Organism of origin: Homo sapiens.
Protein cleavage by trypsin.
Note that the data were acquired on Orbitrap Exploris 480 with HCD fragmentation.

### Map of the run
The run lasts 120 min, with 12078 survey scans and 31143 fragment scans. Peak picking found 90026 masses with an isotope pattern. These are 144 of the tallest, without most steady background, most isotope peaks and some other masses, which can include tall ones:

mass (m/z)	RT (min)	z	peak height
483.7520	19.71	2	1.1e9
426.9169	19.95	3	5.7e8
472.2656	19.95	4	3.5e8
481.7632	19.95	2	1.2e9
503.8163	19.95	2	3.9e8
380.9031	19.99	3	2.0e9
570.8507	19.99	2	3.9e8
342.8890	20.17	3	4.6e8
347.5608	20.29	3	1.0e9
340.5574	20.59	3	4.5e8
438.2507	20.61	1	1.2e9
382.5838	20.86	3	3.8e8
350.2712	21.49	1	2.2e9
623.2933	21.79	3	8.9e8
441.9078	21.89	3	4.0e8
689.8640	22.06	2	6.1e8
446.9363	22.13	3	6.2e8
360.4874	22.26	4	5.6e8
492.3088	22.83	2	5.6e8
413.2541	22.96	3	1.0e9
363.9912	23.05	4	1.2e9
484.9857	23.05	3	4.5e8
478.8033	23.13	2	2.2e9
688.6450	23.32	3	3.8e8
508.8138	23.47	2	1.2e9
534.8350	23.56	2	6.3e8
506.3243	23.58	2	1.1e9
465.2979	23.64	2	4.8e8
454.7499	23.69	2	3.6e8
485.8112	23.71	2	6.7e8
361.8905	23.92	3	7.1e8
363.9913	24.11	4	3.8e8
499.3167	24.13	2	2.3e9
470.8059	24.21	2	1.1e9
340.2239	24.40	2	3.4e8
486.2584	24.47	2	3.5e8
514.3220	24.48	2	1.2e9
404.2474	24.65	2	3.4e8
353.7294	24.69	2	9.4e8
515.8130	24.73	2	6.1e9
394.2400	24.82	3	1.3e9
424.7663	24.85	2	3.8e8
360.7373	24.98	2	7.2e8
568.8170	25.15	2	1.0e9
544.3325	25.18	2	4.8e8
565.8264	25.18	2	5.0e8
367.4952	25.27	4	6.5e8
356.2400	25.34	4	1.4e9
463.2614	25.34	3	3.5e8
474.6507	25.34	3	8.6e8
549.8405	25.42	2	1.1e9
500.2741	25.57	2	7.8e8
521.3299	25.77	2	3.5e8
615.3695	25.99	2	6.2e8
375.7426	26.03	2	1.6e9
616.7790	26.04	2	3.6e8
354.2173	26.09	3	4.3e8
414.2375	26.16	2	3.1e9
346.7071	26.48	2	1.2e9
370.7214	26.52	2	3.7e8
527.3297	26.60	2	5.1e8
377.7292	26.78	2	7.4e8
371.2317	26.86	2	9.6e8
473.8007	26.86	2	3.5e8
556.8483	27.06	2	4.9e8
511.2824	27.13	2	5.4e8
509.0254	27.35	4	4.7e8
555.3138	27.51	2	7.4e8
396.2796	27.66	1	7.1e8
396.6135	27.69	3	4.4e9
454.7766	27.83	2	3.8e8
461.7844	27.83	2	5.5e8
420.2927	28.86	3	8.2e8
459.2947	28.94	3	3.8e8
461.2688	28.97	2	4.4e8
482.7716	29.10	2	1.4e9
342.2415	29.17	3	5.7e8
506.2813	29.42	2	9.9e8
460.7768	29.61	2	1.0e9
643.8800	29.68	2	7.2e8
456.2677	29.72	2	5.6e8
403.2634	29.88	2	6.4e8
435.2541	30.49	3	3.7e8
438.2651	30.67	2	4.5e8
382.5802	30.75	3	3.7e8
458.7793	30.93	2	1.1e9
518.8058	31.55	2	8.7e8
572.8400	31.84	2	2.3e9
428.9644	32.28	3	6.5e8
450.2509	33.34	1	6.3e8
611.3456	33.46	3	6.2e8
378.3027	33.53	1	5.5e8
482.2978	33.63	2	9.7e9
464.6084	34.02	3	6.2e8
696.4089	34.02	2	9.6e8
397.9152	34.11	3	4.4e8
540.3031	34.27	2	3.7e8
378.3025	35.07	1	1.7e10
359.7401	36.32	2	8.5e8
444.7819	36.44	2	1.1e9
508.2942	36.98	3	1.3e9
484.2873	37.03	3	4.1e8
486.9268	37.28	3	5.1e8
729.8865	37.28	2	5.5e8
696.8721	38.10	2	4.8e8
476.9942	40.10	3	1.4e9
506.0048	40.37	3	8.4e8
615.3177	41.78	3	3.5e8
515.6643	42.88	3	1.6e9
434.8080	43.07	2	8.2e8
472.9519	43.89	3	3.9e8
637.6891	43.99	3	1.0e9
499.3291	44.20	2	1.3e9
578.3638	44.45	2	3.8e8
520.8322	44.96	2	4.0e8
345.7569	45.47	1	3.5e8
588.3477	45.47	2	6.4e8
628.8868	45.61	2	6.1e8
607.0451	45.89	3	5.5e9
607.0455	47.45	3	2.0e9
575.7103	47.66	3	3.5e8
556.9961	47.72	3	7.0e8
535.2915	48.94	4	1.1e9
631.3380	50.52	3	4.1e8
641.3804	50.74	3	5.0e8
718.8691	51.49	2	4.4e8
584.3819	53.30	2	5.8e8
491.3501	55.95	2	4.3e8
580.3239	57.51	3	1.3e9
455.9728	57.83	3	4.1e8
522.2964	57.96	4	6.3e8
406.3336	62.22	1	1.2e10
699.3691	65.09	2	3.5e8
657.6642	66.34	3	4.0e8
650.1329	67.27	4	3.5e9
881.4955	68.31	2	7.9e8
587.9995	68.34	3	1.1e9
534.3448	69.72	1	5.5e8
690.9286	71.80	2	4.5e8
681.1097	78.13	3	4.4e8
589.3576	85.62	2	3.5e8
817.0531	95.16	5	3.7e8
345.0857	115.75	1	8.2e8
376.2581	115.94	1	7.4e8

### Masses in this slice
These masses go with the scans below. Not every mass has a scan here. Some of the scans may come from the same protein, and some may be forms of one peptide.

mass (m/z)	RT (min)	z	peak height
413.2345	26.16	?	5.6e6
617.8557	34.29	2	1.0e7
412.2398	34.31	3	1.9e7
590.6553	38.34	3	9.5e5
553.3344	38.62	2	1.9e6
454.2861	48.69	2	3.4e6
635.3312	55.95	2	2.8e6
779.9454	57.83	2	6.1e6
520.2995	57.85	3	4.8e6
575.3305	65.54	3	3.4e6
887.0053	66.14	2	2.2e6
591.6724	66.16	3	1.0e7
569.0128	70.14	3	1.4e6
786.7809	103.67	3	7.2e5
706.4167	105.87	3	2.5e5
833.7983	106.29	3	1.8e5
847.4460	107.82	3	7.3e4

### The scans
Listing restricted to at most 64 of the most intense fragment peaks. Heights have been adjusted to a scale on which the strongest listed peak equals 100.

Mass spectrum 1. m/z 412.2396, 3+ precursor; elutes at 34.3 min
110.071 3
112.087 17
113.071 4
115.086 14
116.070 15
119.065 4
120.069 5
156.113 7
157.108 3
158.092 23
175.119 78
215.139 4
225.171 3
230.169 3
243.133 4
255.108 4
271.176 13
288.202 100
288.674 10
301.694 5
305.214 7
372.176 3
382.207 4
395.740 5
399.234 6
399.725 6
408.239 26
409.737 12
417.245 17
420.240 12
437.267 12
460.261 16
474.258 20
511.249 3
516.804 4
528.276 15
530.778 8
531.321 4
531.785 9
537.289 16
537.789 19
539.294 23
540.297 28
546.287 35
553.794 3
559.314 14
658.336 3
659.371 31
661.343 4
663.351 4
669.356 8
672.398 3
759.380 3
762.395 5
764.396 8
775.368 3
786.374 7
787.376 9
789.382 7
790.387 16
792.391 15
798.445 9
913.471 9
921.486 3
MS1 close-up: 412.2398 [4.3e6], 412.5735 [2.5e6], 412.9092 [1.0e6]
Putative peptide: (+304.21)-DRIEEIR
Probability: 0.95
From: Mimecan (OGN, P20774) (or a close relative)
Assigned peaks: immonium R-NH3 (112.087), y1-H2O (157.108), y1-NH3 (158.092), y1 (175.119), internal IE-CO (215.139), internal IE (243.133), y2-NH3 (271.176), y2 (288.202), b2(2+) (288.674), whole tag (305.214), internal IEE (372.176), y3-H2O (399.234), y6-NH3(2+) (399.725), y6(2+) (408.239), b4(2+) (409.737), y3 (417.245), b1 (420.240), b5(2+) (474.258), y4-H2O (528.276), y4 (546.287), b2-NH3 (559.314), y5 (659.371), b3-NH3 (672.398), y6-NH3 (798.445)

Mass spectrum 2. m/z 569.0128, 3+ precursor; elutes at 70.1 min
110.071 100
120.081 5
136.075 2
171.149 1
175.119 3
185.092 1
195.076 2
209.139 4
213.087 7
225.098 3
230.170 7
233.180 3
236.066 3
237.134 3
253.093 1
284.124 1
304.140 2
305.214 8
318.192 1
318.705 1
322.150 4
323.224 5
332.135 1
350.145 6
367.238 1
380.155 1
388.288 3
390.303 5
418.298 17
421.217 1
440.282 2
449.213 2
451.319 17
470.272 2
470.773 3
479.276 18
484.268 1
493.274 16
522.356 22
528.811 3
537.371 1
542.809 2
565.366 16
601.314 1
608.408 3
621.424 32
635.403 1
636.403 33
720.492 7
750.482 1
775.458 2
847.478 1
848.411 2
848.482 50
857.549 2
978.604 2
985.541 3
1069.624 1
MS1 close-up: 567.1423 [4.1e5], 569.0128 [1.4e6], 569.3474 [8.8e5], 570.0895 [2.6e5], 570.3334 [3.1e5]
Putative peptide: (+304.21)-IFAPN(+0.98)HVVAK(+304.21)
Probability: 0.98
From: Large ribosomal subunit protein eL20 (RPL18A, Q02543)
Assigned peaks: immonium H (110.071), immonium F (120.081), internal PN(+0.98)-CO (185.092), internal HV-CO (209.139), internal PN(+0.98) (213.087), internal N(+0.98)H-CO (225.098), internal HV (237.134), internal N(+0.98)H (253.093), internal APN(+0.98) (284.124), whole tag (305.214), internal PN(+0.98)H (350.145), a1 (390.303), b1 (418.298), internal PN(+0.98)HV (449.213), y1 (451.319), b6-H2O(2+) (484.268), b6(2+) (493.274), y2 (522.356), a2 (537.371), b7(2+) (542.809), b2 (565.366), a3 (608.408), y3 (621.424), b3 (636.403), y4 (720.492), b5 (848.482), y5 (857.549), b6 (985.541), y7 (1069.624)

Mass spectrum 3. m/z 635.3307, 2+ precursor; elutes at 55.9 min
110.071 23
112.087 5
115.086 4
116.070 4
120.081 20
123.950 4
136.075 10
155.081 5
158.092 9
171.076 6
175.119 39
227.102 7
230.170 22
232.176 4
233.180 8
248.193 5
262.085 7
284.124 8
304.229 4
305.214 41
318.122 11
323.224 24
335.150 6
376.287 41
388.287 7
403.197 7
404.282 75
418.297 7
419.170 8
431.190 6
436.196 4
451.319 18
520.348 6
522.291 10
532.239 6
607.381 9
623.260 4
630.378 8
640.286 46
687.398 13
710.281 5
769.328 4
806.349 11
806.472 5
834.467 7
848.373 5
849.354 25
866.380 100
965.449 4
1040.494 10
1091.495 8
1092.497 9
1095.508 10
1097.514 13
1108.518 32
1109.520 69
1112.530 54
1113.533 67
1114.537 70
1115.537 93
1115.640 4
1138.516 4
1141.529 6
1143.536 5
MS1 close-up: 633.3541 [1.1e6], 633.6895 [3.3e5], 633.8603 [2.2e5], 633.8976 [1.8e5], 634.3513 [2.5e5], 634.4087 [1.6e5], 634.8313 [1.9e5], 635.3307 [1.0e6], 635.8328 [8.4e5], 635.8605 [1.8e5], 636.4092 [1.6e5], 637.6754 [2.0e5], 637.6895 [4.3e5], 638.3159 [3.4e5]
Putative peptide: (+304.21)-VPEGFTC(+57.02)R
Probability: 0.99
From: Latent-transforming growth factor beta-binding protein 4 (LTBP4, Q8N2S1)
Assigned peaks: immonium R-NH3 (112.087), immonium F (120.081), y1-NH3 (158.092), y1 (175.119), internal PEG (284.124), whole tag (305.214), y2-NH3 (318.122), y2 (335.150), a1 (376.287), b1 (404.282), y3-NH3 (419.170), internal PEGF (431.190), y3 (436.196), internal PEGFT (532.239), y5-NH3 (623.260), b3 (630.378), y5 (640.286), b4 (687.398), y6 (769.328), a5 (806.472), b5 (834.467), y7-H2O (848.373), y7-NH3 (849.354), y7 (866.380)

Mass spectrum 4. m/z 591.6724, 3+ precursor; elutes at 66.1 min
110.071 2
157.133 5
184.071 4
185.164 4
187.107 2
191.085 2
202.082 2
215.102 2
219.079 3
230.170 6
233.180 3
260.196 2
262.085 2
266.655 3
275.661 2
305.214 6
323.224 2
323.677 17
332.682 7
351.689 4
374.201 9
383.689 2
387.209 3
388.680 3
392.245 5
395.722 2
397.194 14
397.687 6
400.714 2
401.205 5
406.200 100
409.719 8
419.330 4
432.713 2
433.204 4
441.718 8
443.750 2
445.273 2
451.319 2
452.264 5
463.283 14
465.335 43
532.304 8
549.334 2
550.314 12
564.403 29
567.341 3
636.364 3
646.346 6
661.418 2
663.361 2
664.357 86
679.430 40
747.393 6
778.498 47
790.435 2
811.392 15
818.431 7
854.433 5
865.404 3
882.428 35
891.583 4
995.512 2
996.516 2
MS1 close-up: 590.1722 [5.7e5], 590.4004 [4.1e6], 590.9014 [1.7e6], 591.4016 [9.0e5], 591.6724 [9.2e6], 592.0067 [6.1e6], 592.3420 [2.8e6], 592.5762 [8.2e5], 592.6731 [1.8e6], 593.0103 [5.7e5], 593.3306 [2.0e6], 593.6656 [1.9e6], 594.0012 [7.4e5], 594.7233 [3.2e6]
Putative peptide: (+304.21)-SSSNMAIVEVK(+304.21)
Probability: 0.99
From: Alpha-2-macroglobulin-like protein 1 (A2ML1, A8K2U0)
Assigned peaks: whole tag (305.214), b1 (392.245), y1 (451.319), y3-H2O (661.418), y3 (679.430), y4 (778.498), b5 (811.392), a6 (854.433), b6-NH3 (865.404), b6 (882.428), y5 (891.583), b7 (995.512), b7 M+1 (996.516)

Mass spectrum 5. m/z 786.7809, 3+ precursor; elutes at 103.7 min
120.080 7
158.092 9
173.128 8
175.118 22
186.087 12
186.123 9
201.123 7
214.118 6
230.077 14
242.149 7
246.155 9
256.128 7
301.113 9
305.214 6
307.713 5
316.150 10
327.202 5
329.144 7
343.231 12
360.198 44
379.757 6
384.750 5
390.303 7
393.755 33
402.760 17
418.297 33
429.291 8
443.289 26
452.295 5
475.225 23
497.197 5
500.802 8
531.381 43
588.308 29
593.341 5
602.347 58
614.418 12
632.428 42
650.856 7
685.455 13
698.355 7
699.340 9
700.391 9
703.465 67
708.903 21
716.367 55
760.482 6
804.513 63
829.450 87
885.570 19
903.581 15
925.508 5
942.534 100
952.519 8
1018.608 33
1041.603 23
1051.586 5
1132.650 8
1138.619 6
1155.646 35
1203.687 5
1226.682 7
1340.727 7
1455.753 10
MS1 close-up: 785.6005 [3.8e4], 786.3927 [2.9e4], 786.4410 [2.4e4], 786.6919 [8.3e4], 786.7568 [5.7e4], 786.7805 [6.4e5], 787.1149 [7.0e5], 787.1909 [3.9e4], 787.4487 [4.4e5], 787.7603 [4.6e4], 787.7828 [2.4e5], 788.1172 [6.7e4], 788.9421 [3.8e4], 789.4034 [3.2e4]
Putative peptide: (+304.21)-ILTATVDNANVLLQIDNAR
Probability: 0.99
From: Keratin, type I cytoskeletal 14 (KRT14, P02533) (or a close relative), a common contaminant
Assigned peaks: y1-NH3 (158.092), internal TV-CO (173.128), y1 (175.118), internal NA (186.087), internal NV-CO (186.123), internal TV (201.123), internal NV (214.118), internal DN (230.077), internal LQ (242.149), y2 (246.155), internal DNA (301.113), whole tag (305.214), internal TVD (316.150), internal NVL (327.202), internal VDN (329.144), y3 (360.198), a1 (390.303), b1 (418.297), y4 (475.225), b2 (531.381), y5 (588.308), b3-H2O (614.418), b3 (632.428), b4-H2O (685.455), y6-H2O (698.355), y6-NH3 (699.340), b4 (703.465), y6 (716.367), b5 (804.513), y7 (829.450), b6-H2O (885.570), b6 (903.581), y8-NH3 (925.508), y8 (942.534), b7 (1018.608), y9 (1041.603), b8 (1132.650), y10-NH3 (1138.619), y10 (1155.646), b9 (1203.687), y11 (1226.682), y12 (1340.727), y13 (1455.753)

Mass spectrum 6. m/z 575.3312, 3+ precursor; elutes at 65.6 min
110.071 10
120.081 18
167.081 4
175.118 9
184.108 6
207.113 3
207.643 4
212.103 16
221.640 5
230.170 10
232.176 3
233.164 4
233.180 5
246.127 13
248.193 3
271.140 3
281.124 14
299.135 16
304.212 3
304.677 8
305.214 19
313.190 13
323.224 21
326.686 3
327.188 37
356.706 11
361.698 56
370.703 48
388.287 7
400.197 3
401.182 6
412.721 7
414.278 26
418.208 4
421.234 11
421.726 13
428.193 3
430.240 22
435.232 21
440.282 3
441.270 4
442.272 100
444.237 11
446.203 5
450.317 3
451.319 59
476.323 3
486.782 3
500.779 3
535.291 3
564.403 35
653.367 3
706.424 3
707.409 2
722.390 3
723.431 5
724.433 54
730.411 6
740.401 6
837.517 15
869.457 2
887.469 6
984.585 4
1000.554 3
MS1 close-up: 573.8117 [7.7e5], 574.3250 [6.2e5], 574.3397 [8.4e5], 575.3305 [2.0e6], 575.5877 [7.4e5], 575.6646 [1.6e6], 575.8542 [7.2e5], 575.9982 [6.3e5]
Putative peptide: (+304.21)-HPNSFIC(+57.02)LK(+304.21)
Probability: 0.99
From: Mimecan (OGN, P20774)
Assigned peaks: immonium H (110.071), immonium F (120.081), internal PN-CO (184.108), internal PN (212.103), b1(2+) (221.640), internal PNS-H2O (281.124), internal PNS (299.135), whole tag (305.214), b3(2+) (327.188), b4-H2O(2+) (361.698), b4(2+) (370.703), a1 (414.278), b5-H2O(2+) (435.232), b1 (442.272), b5(2+) (444.237), internal PNSF (446.203), y1 (451.319), b6(2+) (500.779), y2 (564.403), b3 (653.367), y3-H2O (706.424), y3-NH3 (707.409), b4-H2O (722.390), y3 (724.433), b4 (740.401), y4 (837.517), b5-H2O (869.457), b5 (887.469), y5 (984.585), b6 (1000.554)

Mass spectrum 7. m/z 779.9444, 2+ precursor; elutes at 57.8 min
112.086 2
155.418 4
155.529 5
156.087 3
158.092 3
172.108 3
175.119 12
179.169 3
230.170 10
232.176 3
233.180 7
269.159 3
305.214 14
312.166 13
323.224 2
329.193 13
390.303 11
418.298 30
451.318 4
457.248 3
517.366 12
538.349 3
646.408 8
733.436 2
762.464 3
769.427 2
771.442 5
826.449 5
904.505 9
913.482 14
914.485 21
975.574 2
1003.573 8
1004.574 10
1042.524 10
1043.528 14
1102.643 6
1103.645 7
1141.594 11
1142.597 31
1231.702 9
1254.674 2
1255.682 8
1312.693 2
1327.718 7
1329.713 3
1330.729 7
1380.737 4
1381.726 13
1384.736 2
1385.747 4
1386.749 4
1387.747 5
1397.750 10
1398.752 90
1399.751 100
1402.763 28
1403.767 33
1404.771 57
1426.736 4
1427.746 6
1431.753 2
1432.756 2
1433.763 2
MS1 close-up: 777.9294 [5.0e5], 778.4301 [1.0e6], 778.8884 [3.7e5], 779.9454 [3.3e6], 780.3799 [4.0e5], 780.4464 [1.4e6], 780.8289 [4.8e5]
Putative peptide: (+304.21)-LVESGGGVVQPGR
Probability: 0.99
From: Immunoglobulin heavy variable 3-30-3 (IGHV3-30-3, P0DP02) (or a close relative)
Assigned peaks: immonium R-NH3 (112.086), y1-NH3 (158.092), y1 (175.119), whole tag (305.214), y3-NH3 (312.166), y3 (329.193), a1 (390.303), b1 (418.298), y4 (457.248), b2 (517.366), b3 (646.408), b4 (733.436), y8 (769.427), y9 (826.449), b7 (904.505), y10 (913.482), a8 (975.574), b8 (1003.573), y11 (1042.524), b9 (1102.643), b9 M+1 (1103.645), y12 (1141.594)

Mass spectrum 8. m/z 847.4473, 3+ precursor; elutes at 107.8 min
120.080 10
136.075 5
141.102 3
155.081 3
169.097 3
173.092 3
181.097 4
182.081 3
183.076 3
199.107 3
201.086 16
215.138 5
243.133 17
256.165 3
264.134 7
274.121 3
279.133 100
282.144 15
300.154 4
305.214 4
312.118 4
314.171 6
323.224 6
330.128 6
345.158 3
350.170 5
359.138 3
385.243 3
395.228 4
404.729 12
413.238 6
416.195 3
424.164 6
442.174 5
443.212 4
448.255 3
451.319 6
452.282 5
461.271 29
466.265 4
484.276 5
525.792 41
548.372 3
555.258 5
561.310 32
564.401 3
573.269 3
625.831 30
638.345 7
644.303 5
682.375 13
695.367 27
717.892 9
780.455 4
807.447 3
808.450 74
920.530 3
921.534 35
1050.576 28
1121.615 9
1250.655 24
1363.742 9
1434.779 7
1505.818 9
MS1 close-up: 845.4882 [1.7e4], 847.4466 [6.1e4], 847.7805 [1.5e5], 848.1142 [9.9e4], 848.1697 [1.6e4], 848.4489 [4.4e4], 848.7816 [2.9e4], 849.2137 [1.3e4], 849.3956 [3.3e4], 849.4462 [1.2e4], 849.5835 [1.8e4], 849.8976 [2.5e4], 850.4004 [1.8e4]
Putative peptide: (+304.21)-FGEGLLEAELAALC(+57.02)PTTLAPY
Probability: 0.99
From: Heat shock protein beta-6 (HSPB6, O14558)
Assigned peaks: immonium F (120.080), immonium Y (136.075), internal AP-CO (141.102), internal AP (169.097), internal EA-CO (173.092), internal PT-H2O (181.097), y1 (182.081), internal EA-H2O (183.076), internal PT (199.107), internal EA (201.086), internal TL (215.138), internal LE (243.133), internal LAA (256.165), internal LC(+57.02) (274.121), y2 (279.133), internal EGL-H2O (282.144), internal EGL (300.154), whole tag (305.214), internal EAE-H2O (312.118), internal LEA (314.171), internal EAE (330.128), internal ALC(+57.02) (345.158), y3 (350.170), internal C(+57.02)PT (359.138), internal EGLL (413.238), internal AALC(+57.02) (416.195), internal LEAE (443.212), b1 (452.282), internal PTTLA (484.276), b3 (638.345), b4 (695.367), a5 (780.455), b5 (808.450), b6 (921.534), b7 (1050.576), b8 (1121.615), b9 (1250.655), b10 (1363.742), b11 (1434.779), b12 (1505.818)

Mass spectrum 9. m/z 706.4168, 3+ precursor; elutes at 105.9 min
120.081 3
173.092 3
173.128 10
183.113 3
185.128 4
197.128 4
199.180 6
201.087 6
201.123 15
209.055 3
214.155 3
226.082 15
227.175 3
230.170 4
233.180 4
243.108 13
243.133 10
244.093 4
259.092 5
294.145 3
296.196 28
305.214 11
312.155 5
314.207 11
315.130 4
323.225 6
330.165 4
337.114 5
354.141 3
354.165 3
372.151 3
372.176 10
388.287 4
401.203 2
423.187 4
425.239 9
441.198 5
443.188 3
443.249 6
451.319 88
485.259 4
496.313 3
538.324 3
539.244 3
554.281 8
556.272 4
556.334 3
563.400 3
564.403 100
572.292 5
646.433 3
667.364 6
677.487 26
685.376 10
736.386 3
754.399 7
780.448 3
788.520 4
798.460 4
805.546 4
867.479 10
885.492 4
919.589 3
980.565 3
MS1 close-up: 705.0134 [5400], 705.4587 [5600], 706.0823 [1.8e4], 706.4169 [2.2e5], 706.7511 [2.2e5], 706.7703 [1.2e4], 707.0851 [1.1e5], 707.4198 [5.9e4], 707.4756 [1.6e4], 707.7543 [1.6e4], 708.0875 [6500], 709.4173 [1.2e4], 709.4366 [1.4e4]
Putative peptide: LSLLEELSLAENQLLK(+304.21)
Probability: 0.98
From: Mimecan (OGN, P20774)
Assigned peaks: internal AE-CO (173.092), a2 (173.128), b2-H2O (183.113), internal LA (185.128), internal LL-CO (199.180), internal AE (201.087), b2 (201.123), internal EN-H2O (226.082), internal LL (227.175), internal NQ (243.108), internal LE (243.133), internal EN (244.093), internal EE (259.092), b3-H2O (296.196), whole tag (305.214), internal ELS-H2O (312.155), b3 (314.207), internal AEN (315.130), internal ELS (330.165), internal ENQ-H2O (354.141), internal LEE-H2O (354.165), internal ENQ (372.151), internal LEE (372.176), internal SLAE (401.203), internal AENQ (443.188), internal SLLE (443.249), y1 (451.319), internal LLEE (485.259), b5-H2O (538.324), b5 (556.334), y2 (564.403), b6-H2O (667.364), y3 (677.487), b6 (685.376), b7-H2O (780.448), y4-NH3 (788.520), b7 (798.460), y4 (805.546), b8-H2O (867.479), b8 (885.492), y5 (919.589), b9-H2O (980.565)

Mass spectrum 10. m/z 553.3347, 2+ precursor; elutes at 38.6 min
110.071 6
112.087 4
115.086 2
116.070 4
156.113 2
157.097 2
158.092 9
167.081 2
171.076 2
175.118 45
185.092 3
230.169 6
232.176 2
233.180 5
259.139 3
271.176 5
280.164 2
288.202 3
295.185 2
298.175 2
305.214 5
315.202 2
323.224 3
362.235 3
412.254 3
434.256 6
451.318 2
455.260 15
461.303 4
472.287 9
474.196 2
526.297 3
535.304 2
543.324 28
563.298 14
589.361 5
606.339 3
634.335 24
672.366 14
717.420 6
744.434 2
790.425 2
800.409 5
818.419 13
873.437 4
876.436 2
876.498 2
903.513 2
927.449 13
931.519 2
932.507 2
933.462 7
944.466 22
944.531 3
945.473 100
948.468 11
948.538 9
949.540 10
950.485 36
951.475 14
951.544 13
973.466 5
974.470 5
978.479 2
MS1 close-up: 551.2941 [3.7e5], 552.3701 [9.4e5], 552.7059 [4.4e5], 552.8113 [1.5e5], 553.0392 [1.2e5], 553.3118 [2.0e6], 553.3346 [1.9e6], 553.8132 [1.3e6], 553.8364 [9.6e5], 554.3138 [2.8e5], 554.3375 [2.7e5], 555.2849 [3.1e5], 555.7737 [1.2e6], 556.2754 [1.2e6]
Putative peptide: (+304.21)-GVQQLTR
Probability: 0.40
From: SCY1-like protein 2 (SCYL2, Q6P3W7), if the peptide is right
Assigned peaks: immonium R-NH3 (112.087), y1-NH3 (158.092), y1 (175.118), y2-NH3 (259.139), whole tag (305.214), b1 (362.235), b2 (461.303), b3 (589.361), b4 (717.420), y6 (744.434)

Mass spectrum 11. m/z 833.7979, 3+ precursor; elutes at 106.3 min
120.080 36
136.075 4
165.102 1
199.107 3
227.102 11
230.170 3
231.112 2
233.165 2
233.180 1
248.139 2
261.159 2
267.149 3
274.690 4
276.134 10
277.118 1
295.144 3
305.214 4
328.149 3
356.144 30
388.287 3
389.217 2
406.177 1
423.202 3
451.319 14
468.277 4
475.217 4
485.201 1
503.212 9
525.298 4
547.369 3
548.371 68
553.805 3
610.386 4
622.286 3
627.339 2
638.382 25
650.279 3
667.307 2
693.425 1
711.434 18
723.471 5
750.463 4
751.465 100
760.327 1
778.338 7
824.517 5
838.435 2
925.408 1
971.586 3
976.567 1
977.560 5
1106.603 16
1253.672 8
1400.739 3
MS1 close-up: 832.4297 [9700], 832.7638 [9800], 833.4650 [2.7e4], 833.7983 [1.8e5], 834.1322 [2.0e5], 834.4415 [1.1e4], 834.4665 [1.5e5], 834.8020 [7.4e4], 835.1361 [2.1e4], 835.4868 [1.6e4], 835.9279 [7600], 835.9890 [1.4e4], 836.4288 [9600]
Putative peptide: (+304.21)-YGLIPEEFFQFLYPK(+304.21)
Probability: 0.99
From: ATP synthase peripheral stalk subunit b, mitochondrial (ATP5PB, P24539)
Assigned peaks: immonium F (120.080), immonium Y (136.075), internal PE-CO (199.107), internal PE (227.102), internal FL-CO (233.165), internal FQ-CO (248.139), internal FL (261.159), internal FF-CO (267.149), y2(2+) (274.690), internal FQ (276.134), internal EF (277.118), internal FF (295.144), whole tag (305.214), internal PEE (356.144), internal QFL (389.217), internal FFQ (423.202), y1 (451.319), b1 (468.277), internal PEEF (503.212), b2 (525.298), y2 (548.371), a3 (610.386), b3 (638.382), internal PEEFF (650.279), y3-H2O (693.425), y3 (711.434), a4 (723.471), b4 (751.465), internal PEEFFQ (778.338), y4 (824.517), y5 (971.586), b6 (977.560), b7 (1106.603), b8 (1253.672), b9 (1400.739)

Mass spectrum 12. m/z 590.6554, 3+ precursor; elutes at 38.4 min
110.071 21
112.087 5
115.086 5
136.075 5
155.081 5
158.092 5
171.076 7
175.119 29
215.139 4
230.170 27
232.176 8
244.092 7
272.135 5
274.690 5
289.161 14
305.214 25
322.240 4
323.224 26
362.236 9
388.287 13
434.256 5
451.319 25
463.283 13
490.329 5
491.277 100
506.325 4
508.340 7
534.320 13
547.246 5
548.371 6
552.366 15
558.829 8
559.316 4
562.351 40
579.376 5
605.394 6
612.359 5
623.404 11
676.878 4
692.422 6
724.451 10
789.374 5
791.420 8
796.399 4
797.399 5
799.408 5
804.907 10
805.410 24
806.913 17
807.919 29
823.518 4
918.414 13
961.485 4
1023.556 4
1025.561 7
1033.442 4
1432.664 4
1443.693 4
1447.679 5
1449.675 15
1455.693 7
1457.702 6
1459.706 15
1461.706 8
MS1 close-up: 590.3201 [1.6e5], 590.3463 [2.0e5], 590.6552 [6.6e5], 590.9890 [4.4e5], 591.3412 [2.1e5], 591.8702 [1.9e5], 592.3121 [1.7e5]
Putative peptide: (+304.21)-K(+304.21)DELEEENR
Probability: 0.90
From: Sorting nexin-29 (SNX29, Q8TEQ0)
Assigned peaks: immonium R-NH3 (112.087), y1-NH3 (158.092), y1 (175.119), y2-NH3 (272.135), y2 (289.161), whole tag (305.214), y4 (547.246), b5(2+) (612.359), b6(2+) (676.878), y6 (789.374), y7 (918.414), y8 (1033.442)

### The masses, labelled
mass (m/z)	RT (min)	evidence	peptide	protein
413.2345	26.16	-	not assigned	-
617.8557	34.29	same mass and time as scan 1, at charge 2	(+304.21)-DRIEEIR	OGN (or a close relative)
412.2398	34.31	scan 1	(+304.21)-DRIEEIR	OGN (or a close relative)
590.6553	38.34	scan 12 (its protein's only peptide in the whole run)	(+304.21)-K(+304.21)DELEEENR	SNX29 (rests on one peptide)
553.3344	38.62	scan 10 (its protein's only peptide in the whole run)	(+304.21)-GVQQLTR (only a guess)	SCYL2, if the peptide is right (rests on one peptide)
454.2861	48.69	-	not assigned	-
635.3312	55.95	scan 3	(+304.21)-VPEGFTC(+57.02)R	LTBP4
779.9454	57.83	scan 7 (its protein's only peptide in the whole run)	(+304.21)-LVESGGGVVQPGR	IGHV3-30-3 (or a close relative) (rests on one peptide)
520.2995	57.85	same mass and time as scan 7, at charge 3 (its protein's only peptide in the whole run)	(+304.21)-LVESGGGVVQPGR	IGHV3-30-3 (or a close relative) (rests on one peptide)
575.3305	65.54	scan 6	(+304.21)-HPNSFIC(+57.02)LK(+304.21)	OGN
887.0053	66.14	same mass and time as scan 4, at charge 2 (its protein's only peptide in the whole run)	(+304.21)-SSSNMAIVEVK(+304.21)	A2ML1 (rests on one peptide)
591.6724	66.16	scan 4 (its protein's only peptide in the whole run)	(+304.21)-SSSNMAIVEVK(+304.21)	A2ML1 (rests on one peptide)
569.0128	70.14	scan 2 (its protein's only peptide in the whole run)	(+304.21)-IFAPN(+0.98)HVVAK(+304.21)	RPL18A (rests on one peptide)
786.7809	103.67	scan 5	(+304.21)-ILTATVDNANVLLQIDNAR	KRT14 (or a close relative), a contaminant
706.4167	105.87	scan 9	LSLLEELSLAENQLLK(+304.21)	OGN
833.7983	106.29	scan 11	(+304.21)-YGLIPEEFFQFLYPK(+304.21)	ATP5PB
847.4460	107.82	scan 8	(+304.21)-FGEGLLEAELAALC(+57.02)PTTLAPY	HSPB6

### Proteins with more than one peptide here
- Scans 1, 6 and 9: 3 peptides of Mimecan (OGN, P20774). These scans cover residues 166-181, 265-271 and 282-290 of its 298 residues. 1 of the peptides could also come from a close relative.